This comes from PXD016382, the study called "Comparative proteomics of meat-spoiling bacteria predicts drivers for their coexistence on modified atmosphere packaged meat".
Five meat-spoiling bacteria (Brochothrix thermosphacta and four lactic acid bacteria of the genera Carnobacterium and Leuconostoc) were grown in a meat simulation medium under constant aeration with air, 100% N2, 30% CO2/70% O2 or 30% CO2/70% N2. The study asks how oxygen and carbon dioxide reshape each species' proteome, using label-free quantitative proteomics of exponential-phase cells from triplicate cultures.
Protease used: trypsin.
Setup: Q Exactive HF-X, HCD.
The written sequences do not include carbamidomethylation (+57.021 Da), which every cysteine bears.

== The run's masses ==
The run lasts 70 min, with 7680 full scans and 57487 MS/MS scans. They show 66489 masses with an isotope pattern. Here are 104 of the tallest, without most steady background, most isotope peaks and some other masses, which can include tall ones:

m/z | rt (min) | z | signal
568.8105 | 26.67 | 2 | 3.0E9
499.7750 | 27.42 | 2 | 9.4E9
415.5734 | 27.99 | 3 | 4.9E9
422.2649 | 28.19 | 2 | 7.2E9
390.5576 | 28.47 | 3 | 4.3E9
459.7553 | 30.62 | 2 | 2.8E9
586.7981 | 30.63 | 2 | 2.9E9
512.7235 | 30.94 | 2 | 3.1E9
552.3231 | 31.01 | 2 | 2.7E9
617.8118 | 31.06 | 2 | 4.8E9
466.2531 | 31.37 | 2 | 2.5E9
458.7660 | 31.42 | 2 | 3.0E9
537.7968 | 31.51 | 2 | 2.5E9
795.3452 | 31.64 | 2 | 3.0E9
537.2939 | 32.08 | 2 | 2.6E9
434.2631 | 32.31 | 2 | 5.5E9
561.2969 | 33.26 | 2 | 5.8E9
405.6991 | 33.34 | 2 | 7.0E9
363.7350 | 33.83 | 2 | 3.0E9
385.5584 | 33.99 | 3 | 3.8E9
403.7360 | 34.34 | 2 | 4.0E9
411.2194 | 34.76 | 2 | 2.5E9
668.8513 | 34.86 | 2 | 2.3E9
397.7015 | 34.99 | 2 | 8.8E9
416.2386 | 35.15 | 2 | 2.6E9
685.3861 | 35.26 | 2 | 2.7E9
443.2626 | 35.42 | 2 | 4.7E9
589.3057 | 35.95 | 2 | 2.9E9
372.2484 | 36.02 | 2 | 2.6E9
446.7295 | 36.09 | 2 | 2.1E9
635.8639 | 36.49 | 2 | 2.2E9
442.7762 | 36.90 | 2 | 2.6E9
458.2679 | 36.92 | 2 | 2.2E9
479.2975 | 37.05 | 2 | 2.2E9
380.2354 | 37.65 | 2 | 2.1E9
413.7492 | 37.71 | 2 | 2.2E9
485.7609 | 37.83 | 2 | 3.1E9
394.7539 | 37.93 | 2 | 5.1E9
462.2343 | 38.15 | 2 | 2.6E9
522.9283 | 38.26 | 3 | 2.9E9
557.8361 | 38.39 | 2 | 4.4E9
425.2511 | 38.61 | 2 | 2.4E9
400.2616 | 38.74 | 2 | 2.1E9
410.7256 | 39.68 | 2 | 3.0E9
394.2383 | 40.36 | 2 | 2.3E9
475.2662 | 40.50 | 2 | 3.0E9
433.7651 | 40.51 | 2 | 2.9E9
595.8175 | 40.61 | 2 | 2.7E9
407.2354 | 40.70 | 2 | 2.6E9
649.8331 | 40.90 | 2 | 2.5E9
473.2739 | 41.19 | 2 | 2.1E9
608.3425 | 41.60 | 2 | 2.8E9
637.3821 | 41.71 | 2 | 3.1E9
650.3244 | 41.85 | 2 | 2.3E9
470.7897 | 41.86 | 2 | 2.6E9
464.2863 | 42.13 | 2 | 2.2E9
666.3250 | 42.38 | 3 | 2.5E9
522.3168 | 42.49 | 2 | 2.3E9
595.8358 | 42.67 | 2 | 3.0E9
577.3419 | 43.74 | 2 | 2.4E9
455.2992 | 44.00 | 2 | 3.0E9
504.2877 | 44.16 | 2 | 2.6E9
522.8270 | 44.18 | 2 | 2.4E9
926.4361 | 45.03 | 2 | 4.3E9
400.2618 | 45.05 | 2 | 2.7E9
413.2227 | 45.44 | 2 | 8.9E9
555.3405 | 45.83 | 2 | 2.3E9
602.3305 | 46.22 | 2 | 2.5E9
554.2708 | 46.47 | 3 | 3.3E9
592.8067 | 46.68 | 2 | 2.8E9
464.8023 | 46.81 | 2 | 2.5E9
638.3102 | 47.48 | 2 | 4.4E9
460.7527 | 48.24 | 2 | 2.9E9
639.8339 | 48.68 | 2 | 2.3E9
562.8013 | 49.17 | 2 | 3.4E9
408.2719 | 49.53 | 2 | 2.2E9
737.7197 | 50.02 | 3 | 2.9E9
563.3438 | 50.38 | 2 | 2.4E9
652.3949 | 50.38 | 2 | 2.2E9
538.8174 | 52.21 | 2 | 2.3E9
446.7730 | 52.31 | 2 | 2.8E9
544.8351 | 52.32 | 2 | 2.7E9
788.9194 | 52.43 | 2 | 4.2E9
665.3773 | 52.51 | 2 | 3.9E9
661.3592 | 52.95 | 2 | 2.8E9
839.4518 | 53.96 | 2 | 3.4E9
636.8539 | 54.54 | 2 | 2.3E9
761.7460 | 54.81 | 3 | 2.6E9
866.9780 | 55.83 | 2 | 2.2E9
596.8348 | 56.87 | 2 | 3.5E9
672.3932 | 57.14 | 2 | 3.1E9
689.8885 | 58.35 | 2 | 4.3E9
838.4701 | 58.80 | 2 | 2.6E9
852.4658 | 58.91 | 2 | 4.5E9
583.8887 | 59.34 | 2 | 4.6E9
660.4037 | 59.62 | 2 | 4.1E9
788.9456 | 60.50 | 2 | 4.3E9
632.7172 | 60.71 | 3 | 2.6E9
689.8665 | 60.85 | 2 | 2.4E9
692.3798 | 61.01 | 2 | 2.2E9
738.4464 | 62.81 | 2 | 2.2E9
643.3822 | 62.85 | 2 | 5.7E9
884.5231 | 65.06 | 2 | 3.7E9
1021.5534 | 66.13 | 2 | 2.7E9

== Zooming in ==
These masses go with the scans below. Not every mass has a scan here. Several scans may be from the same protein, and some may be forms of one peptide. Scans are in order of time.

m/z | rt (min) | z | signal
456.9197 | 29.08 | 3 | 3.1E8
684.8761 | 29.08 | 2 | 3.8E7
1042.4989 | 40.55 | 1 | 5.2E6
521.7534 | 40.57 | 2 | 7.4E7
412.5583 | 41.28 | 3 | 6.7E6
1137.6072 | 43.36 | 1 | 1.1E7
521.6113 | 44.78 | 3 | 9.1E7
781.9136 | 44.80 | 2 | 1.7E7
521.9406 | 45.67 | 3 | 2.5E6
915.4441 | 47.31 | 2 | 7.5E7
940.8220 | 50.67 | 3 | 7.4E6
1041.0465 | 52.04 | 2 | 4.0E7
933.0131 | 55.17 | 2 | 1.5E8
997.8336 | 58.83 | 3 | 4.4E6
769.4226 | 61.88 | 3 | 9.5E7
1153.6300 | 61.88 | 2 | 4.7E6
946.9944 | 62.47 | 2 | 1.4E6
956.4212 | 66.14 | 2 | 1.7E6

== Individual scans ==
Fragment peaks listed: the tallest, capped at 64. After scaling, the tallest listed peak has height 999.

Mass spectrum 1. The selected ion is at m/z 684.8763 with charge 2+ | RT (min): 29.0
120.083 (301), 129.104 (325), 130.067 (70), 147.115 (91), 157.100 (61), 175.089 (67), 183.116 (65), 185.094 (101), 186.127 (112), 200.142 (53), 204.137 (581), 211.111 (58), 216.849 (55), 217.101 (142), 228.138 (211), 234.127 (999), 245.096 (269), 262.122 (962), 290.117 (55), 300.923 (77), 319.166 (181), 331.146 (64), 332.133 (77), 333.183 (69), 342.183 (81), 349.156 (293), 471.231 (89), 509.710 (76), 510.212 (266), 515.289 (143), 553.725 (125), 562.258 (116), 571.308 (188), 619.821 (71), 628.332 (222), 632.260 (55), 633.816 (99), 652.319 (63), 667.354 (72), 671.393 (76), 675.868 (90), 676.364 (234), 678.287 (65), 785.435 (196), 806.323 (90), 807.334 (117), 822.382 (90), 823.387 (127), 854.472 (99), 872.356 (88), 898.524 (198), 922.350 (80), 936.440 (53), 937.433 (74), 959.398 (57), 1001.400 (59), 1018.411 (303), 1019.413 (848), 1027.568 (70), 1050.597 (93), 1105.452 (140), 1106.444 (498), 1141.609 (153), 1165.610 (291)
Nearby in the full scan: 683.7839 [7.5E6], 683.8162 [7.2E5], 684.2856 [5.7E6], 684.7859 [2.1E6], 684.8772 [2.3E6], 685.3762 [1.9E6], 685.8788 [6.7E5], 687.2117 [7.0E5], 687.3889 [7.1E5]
Interpreted peaks: y1+ 147.115 | y2+ 204.137 | y3+ 319.166 | y5+ 515.289 | y6+ 671.393 | y7+ 785.435 | y8+ 898.524 | y9+ 1027.568 | y10+ 1141.609 | y10++ 571.308 | y11++ 628.332 | b2+ 228.138 | b3+ 342.183 | b4+ 471.231 | b10+ 1165.610 | y1-H2O+ 129.104 | y2-H2O+ 186.127 | y11-NH3++ 619.821 | b2-NH3+ 211.111 | a2+ 200.142 | precursor-H2O++ 675.868 | precursor-NH3++ 676.364
Shortlist:
1. LNNELNRPVDGK [0.99]
Protein: Ribonucleoside-diphosphate reductase (CNY62_10775, A0A1D2L5W9)

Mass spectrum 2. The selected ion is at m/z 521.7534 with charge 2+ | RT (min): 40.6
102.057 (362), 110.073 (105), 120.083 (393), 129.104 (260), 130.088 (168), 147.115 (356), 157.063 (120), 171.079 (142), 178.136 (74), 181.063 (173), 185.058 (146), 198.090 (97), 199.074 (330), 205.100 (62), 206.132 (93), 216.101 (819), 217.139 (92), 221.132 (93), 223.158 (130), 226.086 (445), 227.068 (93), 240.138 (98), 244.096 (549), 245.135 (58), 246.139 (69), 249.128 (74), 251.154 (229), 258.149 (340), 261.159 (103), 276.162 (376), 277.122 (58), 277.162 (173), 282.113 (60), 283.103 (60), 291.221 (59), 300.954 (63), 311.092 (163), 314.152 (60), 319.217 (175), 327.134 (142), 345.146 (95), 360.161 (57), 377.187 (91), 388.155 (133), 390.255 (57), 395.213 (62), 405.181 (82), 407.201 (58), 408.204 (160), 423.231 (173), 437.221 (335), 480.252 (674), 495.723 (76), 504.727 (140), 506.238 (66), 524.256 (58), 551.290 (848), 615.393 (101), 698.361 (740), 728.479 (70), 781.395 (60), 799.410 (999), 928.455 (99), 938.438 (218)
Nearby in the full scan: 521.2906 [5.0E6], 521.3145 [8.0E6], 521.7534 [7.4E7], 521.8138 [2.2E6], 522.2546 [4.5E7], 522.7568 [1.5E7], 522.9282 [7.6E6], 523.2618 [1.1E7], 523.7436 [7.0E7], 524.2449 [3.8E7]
Interpreted peaks: y1+ 147.115 | y2+ 276.162 | y3+ 423.231 | y4+ 480.252 | y5+ 551.290 | y6+ 698.361 | y7+ 799.410 | y8+ 928.455 | b2+ 244.096 | b3+ 345.146 | y1-H2O+ 129.104 | y1-NH3+ 130.088 | y2-H2O+ 258.149 | y7-H2O+ 781.395 | b2-H2O+ 226.086 | b2-NH3+ 227.068 | b3-H2O+ 327.134 | a2+ 216.101 | int. GF 205.100 | int. TF-CO 221.132 | int. TF 249.128 | int. FE 277.122 | int. TFAG 377.187 | int. AGFE 405.181 | immonium E 102.057 | immonium F 120.083
Shortlist:
1. NETFAGFEK [0.99]
Protein: Ribonucleoside-diphosphate reductase (CNY62_10775, A0A1D2L5W9)

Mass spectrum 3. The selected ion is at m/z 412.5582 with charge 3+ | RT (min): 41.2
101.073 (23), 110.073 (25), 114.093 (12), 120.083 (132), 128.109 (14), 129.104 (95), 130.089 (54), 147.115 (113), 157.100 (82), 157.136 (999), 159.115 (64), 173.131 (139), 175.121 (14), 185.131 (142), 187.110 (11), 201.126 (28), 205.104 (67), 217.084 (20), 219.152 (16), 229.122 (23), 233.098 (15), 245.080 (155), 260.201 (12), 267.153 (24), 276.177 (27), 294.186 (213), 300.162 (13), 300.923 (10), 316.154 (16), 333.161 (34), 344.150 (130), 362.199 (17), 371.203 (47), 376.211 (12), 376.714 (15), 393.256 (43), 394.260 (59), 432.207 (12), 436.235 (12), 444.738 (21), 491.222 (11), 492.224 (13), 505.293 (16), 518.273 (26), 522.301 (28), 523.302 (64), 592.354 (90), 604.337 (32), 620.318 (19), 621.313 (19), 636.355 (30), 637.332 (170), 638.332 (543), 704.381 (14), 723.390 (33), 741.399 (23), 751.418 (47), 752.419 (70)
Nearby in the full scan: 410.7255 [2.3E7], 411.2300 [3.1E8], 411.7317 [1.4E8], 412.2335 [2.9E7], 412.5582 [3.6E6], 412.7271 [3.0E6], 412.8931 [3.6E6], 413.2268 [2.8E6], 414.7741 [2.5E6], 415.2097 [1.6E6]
Interpreted peaks: y1+ 147.115 | y5+ 604.337 | y6+ 741.399 | y6++ 371.203 | y7++ 444.738 | y8++ 518.273 | b2+ 201.126 | y1-H2O+ 129.104 | y1-NH3+ 130.089 | y6-H2O+ 723.390 | y6-H2O++ 362.199 | a2+ 173.131 | immonium Q 101.073 | immonium H 110.073 | immonium F 120.083
Shortlist:
1. TVFFHSLQEK [0.90]
Protein: Ribonucleoside-diphosphate reductase (CNY62_10775, A0A1D2L5W9)

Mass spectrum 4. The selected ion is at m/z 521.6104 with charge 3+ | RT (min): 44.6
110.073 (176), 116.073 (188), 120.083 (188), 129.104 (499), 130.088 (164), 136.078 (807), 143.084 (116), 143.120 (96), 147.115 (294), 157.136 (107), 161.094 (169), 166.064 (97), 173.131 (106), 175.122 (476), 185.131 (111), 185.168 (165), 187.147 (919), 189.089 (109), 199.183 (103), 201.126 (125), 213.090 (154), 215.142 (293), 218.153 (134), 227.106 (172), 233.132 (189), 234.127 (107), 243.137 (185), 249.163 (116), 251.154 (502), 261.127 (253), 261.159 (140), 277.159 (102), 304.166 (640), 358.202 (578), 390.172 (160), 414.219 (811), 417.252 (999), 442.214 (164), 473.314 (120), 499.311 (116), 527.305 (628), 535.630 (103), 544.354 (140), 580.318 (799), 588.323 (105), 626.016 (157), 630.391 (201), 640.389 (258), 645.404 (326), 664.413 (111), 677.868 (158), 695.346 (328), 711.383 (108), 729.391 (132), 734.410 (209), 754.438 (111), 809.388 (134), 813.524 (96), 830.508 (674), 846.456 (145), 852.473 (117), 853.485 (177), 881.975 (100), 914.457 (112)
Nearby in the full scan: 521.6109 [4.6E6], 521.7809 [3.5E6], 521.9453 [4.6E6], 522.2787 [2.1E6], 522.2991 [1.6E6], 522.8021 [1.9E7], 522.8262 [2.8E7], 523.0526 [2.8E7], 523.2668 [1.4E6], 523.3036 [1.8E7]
Interpreted peaks: y1+ 175.122 | y2+ 304.166 | y3+ 417.252 | y4+ 580.318 | y5+ 695.346 | y6+ 809.388 | b2+ 251.154 | b3+ 414.219 | b4+ 527.305 | b5+ 640.389 | b6+ 754.438 | a4+ 499.311 | int. IE-CO 215.142 | int. IE 243.137 | int. YL-CO 249.163 | int. YL 277.159 | immonium H 110.073 | immonium Y 136.078
Shortlist:
1. LHYLINNDYIER [0.99]
Protein: Ribonucleoside-diphosphate reductase (CNY62_10775, A0A1D2L5W9)

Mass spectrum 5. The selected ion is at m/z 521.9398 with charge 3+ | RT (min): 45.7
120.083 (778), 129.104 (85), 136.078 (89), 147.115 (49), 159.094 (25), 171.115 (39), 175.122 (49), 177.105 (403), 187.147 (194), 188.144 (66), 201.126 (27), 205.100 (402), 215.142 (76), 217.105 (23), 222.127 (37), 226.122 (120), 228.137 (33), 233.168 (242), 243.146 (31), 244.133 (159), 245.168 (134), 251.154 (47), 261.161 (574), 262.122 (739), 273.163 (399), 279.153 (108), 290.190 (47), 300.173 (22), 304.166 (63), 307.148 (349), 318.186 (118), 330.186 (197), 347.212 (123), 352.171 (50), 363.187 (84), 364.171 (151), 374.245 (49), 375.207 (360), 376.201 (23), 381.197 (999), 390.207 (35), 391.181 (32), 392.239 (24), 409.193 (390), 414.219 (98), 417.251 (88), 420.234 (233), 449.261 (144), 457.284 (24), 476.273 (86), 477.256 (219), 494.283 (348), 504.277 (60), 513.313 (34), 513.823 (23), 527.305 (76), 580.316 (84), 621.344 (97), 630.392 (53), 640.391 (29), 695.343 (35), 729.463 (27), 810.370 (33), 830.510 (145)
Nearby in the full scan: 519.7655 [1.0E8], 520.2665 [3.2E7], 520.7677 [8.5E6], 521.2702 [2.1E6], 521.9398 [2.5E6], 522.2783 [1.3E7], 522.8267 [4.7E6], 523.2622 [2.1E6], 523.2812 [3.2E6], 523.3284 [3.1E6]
Compared with scan 4, the neutral mass is about 0.99 Da heavier. Shared peaks include that scan's b3+, b4+, b5+, y1+, y2+, y3+, y4+ and y5+. Shifted by that mass: that scan's y6+ to 810.370.
Interpreted peaks: y1+ 175.122 | y2+ 304.166 | y3+ 417.251 | y4+ 580.316 | y5+ 695.343 | y6+ 810.370 | b2+ 251.154 | b3+ 414.219 | b4+ 527.305 | b5+ 640.391 | immonium Y 136.078
Shortlist:
1. LHYLINN(+0.98)DYIER [0.80]
2. LHYLIN(+0.98)NDYIER [0.10]
Positional isomers that this scan does not fully resolve.
Protein: Ribonucleoside-diphosphate reductase (CNY62_10775, A0A1D2L5W9)

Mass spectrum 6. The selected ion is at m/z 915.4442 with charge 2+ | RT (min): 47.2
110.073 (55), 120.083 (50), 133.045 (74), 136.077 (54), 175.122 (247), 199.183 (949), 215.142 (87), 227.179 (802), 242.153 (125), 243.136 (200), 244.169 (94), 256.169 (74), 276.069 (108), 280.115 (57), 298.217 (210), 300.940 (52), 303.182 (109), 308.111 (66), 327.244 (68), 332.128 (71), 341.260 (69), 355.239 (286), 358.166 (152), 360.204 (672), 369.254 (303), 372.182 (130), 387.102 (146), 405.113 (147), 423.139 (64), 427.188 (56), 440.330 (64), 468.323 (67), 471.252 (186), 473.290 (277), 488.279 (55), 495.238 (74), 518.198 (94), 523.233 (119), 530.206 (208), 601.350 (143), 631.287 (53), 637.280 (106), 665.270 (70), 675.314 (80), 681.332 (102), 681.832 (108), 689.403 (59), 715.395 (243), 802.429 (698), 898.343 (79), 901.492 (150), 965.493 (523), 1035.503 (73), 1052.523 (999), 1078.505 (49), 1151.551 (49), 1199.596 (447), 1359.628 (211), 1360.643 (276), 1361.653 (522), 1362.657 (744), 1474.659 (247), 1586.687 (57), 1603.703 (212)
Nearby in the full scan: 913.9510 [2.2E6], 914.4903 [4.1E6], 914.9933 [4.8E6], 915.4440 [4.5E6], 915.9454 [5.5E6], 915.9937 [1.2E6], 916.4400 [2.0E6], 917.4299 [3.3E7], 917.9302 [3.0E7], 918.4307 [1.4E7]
Interpreted peaks: y1+ 175.122 | y2+ 303.182 | y3+ 360.204 | y4+ 473.290 | y5+ 601.350 | y6+ 715.395 | y7+ 802.429 | y8+ 965.493 | y9+ 1052.523 | y10+ 1199.596 | y11+ 1359.628 | y12+ 1474.659 | y13+ 1603.703 | b2+ 227.179 | b4+ 471.252 | b5+ 631.287 | y9-NH3+ 1035.503 | y13-NH3+ 1586.687 | a2+ 199.183 | int. LE-CO 215.142 | int. QL 242.153 | int. LE 243.136 | int. DC 276.069 | int. CF-CO 280.115 | int. CF 308.111 | int. LED 358.166 | int. EDC-H2O 387.102 | int. EDC 405.113 | int. DCF 423.139 | int. LEDC 518.198 | immonium F 120.083 | immonium C(cam) 133.045 | immonium Y 136.077 | y11+ iso1 1360.643
Shortlist:
1. ILEDCFSYSNQLGQR [0.99]
Protein: Ribonucleoside-diphosphate reductase (CNY62_10775, A0A1D2L5W9)

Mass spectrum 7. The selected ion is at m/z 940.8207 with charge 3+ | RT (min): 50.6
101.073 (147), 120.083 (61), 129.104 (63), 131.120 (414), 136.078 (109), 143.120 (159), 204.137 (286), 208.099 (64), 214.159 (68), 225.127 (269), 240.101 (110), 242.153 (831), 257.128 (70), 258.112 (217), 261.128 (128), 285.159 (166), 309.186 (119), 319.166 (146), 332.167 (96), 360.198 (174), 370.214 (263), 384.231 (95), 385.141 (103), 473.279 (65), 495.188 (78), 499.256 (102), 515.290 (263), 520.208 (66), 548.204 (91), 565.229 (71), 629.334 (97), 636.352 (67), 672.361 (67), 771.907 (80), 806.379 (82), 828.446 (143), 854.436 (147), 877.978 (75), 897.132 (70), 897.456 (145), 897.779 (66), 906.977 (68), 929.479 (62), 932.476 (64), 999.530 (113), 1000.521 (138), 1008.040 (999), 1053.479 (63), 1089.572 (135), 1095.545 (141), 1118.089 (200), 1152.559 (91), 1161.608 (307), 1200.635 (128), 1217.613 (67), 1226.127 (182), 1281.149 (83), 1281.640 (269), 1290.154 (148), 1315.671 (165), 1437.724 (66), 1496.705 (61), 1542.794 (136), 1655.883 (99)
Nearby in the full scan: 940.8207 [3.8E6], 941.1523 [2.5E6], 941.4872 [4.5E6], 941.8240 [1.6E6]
Interpreted peaks: y2+ 204.137 | y3+ 319.166 | y5+ 515.290 | y6+ 629.334 | y9+ 1000.521 | y11+ 1200.635 | y12+ 1315.671 | y14+ 1542.794 | y14++ 771.907 | y15+ 1655.883 | y15++ 828.446 | y16++ 877.978 | y18++ 1008.040 | y19++ 1089.572 | y20++ 1118.089 | y21++ 1161.608 | y22++ 1226.127 | y23++ 1290.154 | b2+ 242.153 | b3+ 370.214 | b4+ 499.256 | b7+ 806.379 | y1-H2O+ 129.104 | y18-NH3++ 999.530 | y22-NH3++ 1217.613 | y23-H2O++ 1281.149 | y23-NH3++ 1281.640 | b2-NH3+ 225.127 | a2+ 214.159 | int. QE-H2O 240.101 | int. QQ 257.128 | int. QE 258.112 | int. YP 261.128 | int. PYV 360.198 | int. PYVI 473.279 | immonium Q 101.073 | immonium Y 136.078
Shortlist:
1. LQQESGYPYVINIDTVNKENPVDGK [0.99]
Protein: Ribonucleoside-diphosphate reductase (CNY62_10775, A0A1D2L5W9)

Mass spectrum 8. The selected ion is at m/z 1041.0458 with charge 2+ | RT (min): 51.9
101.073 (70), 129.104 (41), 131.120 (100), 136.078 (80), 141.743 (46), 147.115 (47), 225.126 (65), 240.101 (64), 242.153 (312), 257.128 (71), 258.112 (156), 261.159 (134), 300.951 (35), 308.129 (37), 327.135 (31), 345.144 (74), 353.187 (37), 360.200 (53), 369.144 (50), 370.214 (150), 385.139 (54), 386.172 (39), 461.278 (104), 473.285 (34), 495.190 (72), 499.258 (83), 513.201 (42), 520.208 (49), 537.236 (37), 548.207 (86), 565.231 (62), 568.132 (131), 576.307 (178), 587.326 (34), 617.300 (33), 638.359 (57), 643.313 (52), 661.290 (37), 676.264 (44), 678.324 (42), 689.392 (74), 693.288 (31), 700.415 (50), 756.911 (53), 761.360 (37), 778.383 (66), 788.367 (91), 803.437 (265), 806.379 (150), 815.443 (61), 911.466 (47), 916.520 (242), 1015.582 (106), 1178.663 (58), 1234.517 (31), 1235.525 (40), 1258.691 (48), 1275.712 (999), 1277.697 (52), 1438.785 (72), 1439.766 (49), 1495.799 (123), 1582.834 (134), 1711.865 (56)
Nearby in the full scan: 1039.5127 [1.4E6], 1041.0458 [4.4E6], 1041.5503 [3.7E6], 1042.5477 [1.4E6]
Compared with scan 7, this peptide measures about 739.36 Da lighter. Shared peaks include that scan's b2+, b3+, b4+ and b7+. Shifted by that mass: scan 7's y9+ to 261.159 (y2+ here), y11+ to 461.278 (y4+ here), y12+ to 576.307 (y5+ here), y14+ to 803.437 (y7+ here), y15+ to 916.520 (y8+ here).
Interpreted peaks: y1+ 147.115 | y2+ 261.159 | y4+ 461.278 | y5+ 576.307 | y6+ 689.392 | y7+ 803.437 | y8+ 916.520 | y10+ 1178.663 | y11+ 1275.712 | y11++ 638.359 | y12+ 1438.785 | y13+ 1495.799 | y14+ 1582.834 | y15+ 1711.865 | b2+ 242.153 | b3+ 370.214 | b4+ 499.258 | b6+ 643.313 | b7+ 806.379 | y1-H2O+ 129.104 | y11-NH3+ 1258.691 | y16-H2O++ 911.466 | b2-NH3+ 225.126 | b3-NH3+ 353.187 | b7-H2O+ 788.367 | a7+ 778.383 | int. QE-H2O 240.101 | int. QQ 257.128 | int. QE 258.112 | int. SGY 308.129 | int. QES-H2O 327.135 | int. QES 345.144 | int. PYV 360.200 | int. QQE 386.172 | int. PYVI 473.285 | int. PYVIN 587.326 | int. PYVINI 700.415 | immonium Q 101.073 | immonium Y 136.078
Shortlist:
1. LQQESGYPYVINIDTVNK [0.99]
Protein: Ribonucleoside-diphosphate reductase (CNY62_10775, A0A1D2L5W9)

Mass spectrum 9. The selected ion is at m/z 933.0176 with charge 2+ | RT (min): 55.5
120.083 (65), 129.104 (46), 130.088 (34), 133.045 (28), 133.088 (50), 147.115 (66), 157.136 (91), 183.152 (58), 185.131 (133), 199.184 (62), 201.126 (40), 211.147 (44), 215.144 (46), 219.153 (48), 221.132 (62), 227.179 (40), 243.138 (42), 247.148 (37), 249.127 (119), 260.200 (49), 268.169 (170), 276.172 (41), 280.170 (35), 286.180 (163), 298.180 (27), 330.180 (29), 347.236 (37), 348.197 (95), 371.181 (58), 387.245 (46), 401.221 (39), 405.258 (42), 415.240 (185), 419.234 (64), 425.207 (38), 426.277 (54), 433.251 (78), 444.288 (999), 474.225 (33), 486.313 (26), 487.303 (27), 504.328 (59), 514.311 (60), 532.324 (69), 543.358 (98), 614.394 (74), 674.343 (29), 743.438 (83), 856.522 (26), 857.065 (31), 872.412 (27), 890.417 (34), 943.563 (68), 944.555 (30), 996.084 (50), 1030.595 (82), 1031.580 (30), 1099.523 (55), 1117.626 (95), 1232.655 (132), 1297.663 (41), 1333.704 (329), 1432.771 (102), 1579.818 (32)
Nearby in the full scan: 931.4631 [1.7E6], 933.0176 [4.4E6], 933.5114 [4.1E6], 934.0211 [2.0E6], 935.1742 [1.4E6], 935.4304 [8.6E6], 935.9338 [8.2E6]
Interpreted peaks: y1+ 147.115 | y2+ 260.200 | y3+ 347.236 | y4+ 444.288 | y5+ 543.358 | y6+ 614.394 | y7+ 743.438 | y8+ 856.522 | y9+ 943.563 | y10+ 1030.595 | y11+ 1117.626 | y12+ 1232.655 | y13+ 1333.704 | y14+ 1432.771 | b2+ 185.131 | b3+ 286.180 | b4+ 433.251 | b5+ 532.324 | y1-H2O+ 129.104 | y1-NH3+ 130.088 | y4-H2O+ 426.277 | b3-H2O+ 268.169 | b4-H2O+ 415.240 | b5-H2O+ 514.311 | a2+ 157.136 | a4+ 405.258 | a5+ 504.328 | int. VT 201.126 | int. LT 215.144 | int. FV-CO 219.153 | int. TF-CO 221.132 | int. IE 243.138 | int. FV 247.148 | int. TF 249.127 | int. PSI-H2O 280.170 | int. PSI 298.180 | int. TFV 348.197 | immonium F 120.083
Shortlist:
1. ALTFVTDSSSIEAVPSIK [0.99]
Protein: Ribonucleoside-diphosphate reductase (CNY62_10775, A0A1D2L5W9)

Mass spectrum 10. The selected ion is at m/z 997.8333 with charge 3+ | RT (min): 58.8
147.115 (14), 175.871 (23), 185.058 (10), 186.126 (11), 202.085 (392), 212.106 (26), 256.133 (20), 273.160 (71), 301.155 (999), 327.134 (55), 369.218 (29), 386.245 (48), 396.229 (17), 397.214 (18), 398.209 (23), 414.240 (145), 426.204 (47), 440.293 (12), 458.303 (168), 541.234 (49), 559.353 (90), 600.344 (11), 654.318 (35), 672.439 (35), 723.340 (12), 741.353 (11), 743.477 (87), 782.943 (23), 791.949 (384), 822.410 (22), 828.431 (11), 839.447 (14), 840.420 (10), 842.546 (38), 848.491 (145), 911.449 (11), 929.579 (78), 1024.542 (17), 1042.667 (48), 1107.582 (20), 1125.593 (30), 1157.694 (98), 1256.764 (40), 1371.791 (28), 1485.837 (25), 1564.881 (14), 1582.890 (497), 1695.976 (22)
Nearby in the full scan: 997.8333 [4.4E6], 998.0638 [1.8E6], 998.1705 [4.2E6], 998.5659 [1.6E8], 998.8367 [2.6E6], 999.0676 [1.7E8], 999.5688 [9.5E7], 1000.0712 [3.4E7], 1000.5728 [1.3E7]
Interpreted peaks: y1+ 147.115 | y5+ 600.344 | y7+ 828.431 | b5++ 273.160
Shortlist:
1. VYGKPFSYVDITAEYEAMVNNPDIQK [0.60]
Protein: Ribonucleoside-diphosphate reductase (CNY62_10775, A0A1D2L5W9), if the peptide is right

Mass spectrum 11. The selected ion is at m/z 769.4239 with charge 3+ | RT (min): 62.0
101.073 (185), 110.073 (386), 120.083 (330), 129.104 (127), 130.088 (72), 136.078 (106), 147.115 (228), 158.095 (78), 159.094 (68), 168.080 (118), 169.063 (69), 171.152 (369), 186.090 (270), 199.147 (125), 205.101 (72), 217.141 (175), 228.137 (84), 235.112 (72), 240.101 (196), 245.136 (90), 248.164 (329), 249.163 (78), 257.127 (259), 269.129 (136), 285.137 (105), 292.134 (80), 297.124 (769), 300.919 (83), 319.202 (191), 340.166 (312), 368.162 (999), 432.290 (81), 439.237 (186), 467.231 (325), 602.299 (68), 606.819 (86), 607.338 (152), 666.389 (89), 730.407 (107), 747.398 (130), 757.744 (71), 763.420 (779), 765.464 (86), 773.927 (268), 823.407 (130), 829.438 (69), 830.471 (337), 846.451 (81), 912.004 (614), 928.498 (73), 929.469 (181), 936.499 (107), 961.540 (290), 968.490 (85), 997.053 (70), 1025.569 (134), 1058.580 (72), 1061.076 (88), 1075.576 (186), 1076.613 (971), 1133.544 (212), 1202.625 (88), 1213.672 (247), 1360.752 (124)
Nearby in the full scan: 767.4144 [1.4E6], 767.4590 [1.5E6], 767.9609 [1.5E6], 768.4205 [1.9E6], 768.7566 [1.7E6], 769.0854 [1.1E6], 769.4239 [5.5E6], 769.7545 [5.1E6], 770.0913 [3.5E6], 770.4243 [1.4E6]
Interpreted peaks: y1+ 147.115 | y2+ 248.164 | y3+ 319.202 | y4+ 432.290 | y6+ 666.389 | y7+ 765.464 | y10+ 1076.613 | y11+ 1213.672 | y11++ 607.338 | y12+ 1360.752 | y13++ 730.407 | y14++ 773.927 | y15++ 830.471 | y16++ 912.004 | y17++ 961.540 | y18++ 997.053 | y19++ 1025.569 | y20++ 1061.076 | b2+ 186.090 | b3+ 257.127 | y1-H2O+ 129.104 | y1-NH3+ 130.088 | b2-H2O+ 168.080 | b2-NH3+ 169.063 | b3-NH3+ 240.101 | b4-NH3+ 297.124 | b5-NH3+ 368.162 | b6-NH3+ 467.231 | b9-H2O+ 829.438 | b10-H2O+ 928.498 | b11-H2O+ 1075.576 | b12-H2O++ 606.819 | a1+ 101.073 | a2+ 158.095 | precursor-H2O+++ 763.420 | int. VV-CO 171.152 | int. VV 199.147 | int. GAV 228.137 | int. SF 235.112 | int. FH 285.137 | immonium H 110.073 | immonium F 120.083 | immonium Y 136.078
Shortlist:
1. QGAGAVYLSVFHPDVVSFLATK [0.99]
Protein: Ribonucleoside-diphosphate reductase (CNY62_10775, A0A1D2L5W9)

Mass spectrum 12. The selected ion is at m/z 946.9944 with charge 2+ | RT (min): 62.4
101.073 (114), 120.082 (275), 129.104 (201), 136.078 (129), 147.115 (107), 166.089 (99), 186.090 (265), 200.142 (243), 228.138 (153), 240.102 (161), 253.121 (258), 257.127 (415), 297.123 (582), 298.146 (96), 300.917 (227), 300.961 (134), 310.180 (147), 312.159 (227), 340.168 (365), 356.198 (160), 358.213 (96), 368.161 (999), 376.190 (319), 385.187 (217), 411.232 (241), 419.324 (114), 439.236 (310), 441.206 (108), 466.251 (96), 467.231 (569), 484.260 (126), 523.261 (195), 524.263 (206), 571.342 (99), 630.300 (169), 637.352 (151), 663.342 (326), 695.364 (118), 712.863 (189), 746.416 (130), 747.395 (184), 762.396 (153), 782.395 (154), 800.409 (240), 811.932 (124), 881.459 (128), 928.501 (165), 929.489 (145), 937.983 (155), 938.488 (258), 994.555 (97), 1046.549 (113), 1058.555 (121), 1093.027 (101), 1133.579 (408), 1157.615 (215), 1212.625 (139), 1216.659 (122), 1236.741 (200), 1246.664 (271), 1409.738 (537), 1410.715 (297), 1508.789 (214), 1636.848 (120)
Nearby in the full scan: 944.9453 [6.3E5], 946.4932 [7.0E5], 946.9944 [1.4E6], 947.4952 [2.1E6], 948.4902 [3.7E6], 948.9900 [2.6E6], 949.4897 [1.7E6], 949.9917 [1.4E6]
Compared with scan 11, this peptide measures about 413.28 Da lighter. The peaks in common include scan 11's b2+ and b3+. Moved by the same mass: that scan's y6+ to 253.121 (y2+ here), y10+ to 663.342 (y6+ here), y11+ to 800.409 (y7+ here).
Interpreted peaks: y1+ 166.089 | y2+ 253.121 | y6+ 663.342 | y7+ 800.409 | y9+ 1046.549 | y10+ 1133.579 | y11+ 1246.664 | y12+ 1409.738 | y13+ 1508.789 | y15+ 1636.848 | b2+ 186.090 | b3+ 257.127 | b5+ 385.187 | b6+ 484.260 | y7-H2O+ 782.395 | b3-NH3+ 240.102 | b4-NH3+ 297.123 | b5-NH3+ 368.161 | b6-H2O+ 466.251 | b6-NH3+ 467.231 | b7-NH3+ 630.300 | b10-H2O+ 928.501 | b10-NH3+ 929.489 | b12-H2O+ 1212.625 | b14-H2O++ 712.863 | b15-H2O++ 762.396 | b16-H2O++ 811.932 | a1+ 101.073 | precursor-H2O++ 937.983 | precursor-NH3++ 938.488 | int. GAV 228.138 | int. PDV 312.159 | int. PDVV 411.232 | immonium F 120.082 | immonium Y 136.078
Shortlist:
1. QGAGAVYLSVFHPDVVSF [0.99]
Protein: Ribonucleoside-diphosphate reductase (CNY62_10775, A0A1D2L5W9)

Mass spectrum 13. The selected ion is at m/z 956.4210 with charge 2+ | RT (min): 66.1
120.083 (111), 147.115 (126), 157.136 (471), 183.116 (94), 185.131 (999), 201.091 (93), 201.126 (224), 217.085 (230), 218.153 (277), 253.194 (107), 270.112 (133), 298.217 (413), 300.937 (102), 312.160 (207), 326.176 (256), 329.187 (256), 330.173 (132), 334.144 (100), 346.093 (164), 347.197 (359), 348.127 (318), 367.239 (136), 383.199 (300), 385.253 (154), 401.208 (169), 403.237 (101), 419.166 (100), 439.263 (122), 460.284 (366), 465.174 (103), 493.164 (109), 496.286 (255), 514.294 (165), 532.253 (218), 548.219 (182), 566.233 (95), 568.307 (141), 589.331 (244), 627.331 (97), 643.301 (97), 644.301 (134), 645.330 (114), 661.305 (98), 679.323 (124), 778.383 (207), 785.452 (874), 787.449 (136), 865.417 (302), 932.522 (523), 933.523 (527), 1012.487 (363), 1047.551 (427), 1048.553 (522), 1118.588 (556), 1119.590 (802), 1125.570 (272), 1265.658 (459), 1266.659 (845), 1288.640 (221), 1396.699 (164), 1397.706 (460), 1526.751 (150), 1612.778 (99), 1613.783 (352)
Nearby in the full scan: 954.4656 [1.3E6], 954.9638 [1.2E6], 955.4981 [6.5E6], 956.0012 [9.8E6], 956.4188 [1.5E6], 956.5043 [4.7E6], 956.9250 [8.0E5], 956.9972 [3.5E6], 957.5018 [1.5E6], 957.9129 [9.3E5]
Interpreted peaks: y3+ 403.237 | y6+ 778.383 | y7+ 865.417 | y8+ 1012.487 | y9+ 1125.570 | y10+ 1288.640 | b3+ 346.093 | b4+ 493.164 | immonium F 120.083
Shortlist:
1. N(+0.98)DDFMYLFSPYDVER [0.90]
Protein: Ribonucleoside-diphosphate reductase (CNY62_10775, A0A1D2L5W9)

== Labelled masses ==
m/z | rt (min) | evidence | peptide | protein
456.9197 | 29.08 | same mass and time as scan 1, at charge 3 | LNNELNRPVDGK | Ribonucleoside-diphosphate reductase (A0A1D2L5W9)
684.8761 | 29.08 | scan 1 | LNNELNRPVDGK | Ribonucleoside-diphosphate reductase (A0A1D2L5W9)
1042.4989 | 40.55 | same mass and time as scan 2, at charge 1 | NETFAGFEK | Ribonucleoside-diphosphate reductase (A0A1D2L5W9)
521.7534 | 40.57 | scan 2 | NETFAGFEK | Ribonucleoside-diphosphate reductase (A0A1D2L5W9)
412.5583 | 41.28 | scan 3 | TVFFHSLQEK | Ribonucleoside-diphosphate reductase (A0A1D2L5W9)
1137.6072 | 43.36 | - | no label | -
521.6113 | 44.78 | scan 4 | LHYLINNDYIER | Ribonucleoside-diphosphate reductase (A0A1D2L5W9)
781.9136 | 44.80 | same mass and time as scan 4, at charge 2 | LHYLINNDYIER | Ribonucleoside-diphosphate reductase (A0A1D2L5W9)
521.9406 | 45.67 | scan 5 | LHYLINN(+0.98)DYIER (site uncertain) | Ribonucleoside-diphosphate reductase (A0A1D2L5W9)
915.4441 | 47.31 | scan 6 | ILEDCFSYSNQLGQR | Ribonucleoside-diphosphate reductase (A0A1D2L5W9)
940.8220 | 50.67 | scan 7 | LQQESGYPYVINIDTVNKENPVDGK | Ribonucleoside-diphosphate reductase (A0A1D2L5W9)
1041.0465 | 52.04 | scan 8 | LQQESGYPYVINIDTVNK | Ribonucleoside-diphosphate reductase (A0A1D2L5W9)
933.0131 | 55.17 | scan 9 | ALTFVTDSSSIEAVPSIK | Ribonucleoside-diphosphate reductase (A0A1D2L5W9)
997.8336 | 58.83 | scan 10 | VYGKPFSYVDITAEYEAMVNNPDIQK (uncertain) | Ribonucleoside-diphosphate reductase (A0A1D2L5W9), if the peptide is right
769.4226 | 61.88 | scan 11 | QGAGAVYLSVFHPDVVSFLATK | Ribonucleoside-diphosphate reductase (A0A1D2L5W9)
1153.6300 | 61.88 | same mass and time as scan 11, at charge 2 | QGAGAVYLSVFHPDVVSFLATK | Ribonucleoside-diphosphate reductase (A0A1D2L5W9)
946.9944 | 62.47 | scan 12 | QGAGAVYLSVFHPDVVSF | Ribonucleoside-diphosphate reductase (A0A1D2L5W9)
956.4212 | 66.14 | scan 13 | N(+0.98)DDFMYLFSPYDVER | Ribonucleoside-diphosphate reductase (A0A1D2L5W9)

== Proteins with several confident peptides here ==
- Scans 1, 2, 3, 4, 5, 6, 7, 8, 9, 11, 12 and 13: 11 peptides of Ribonucleoside-diphosphate reductase (CNY62_10775, A0A1D2L5W9). These scans cover residues 21-32, 54-75, 238-274, 303-317, 358-382, 442-459 and 518-526 of its 726 residues. Scan 10 may belong here too.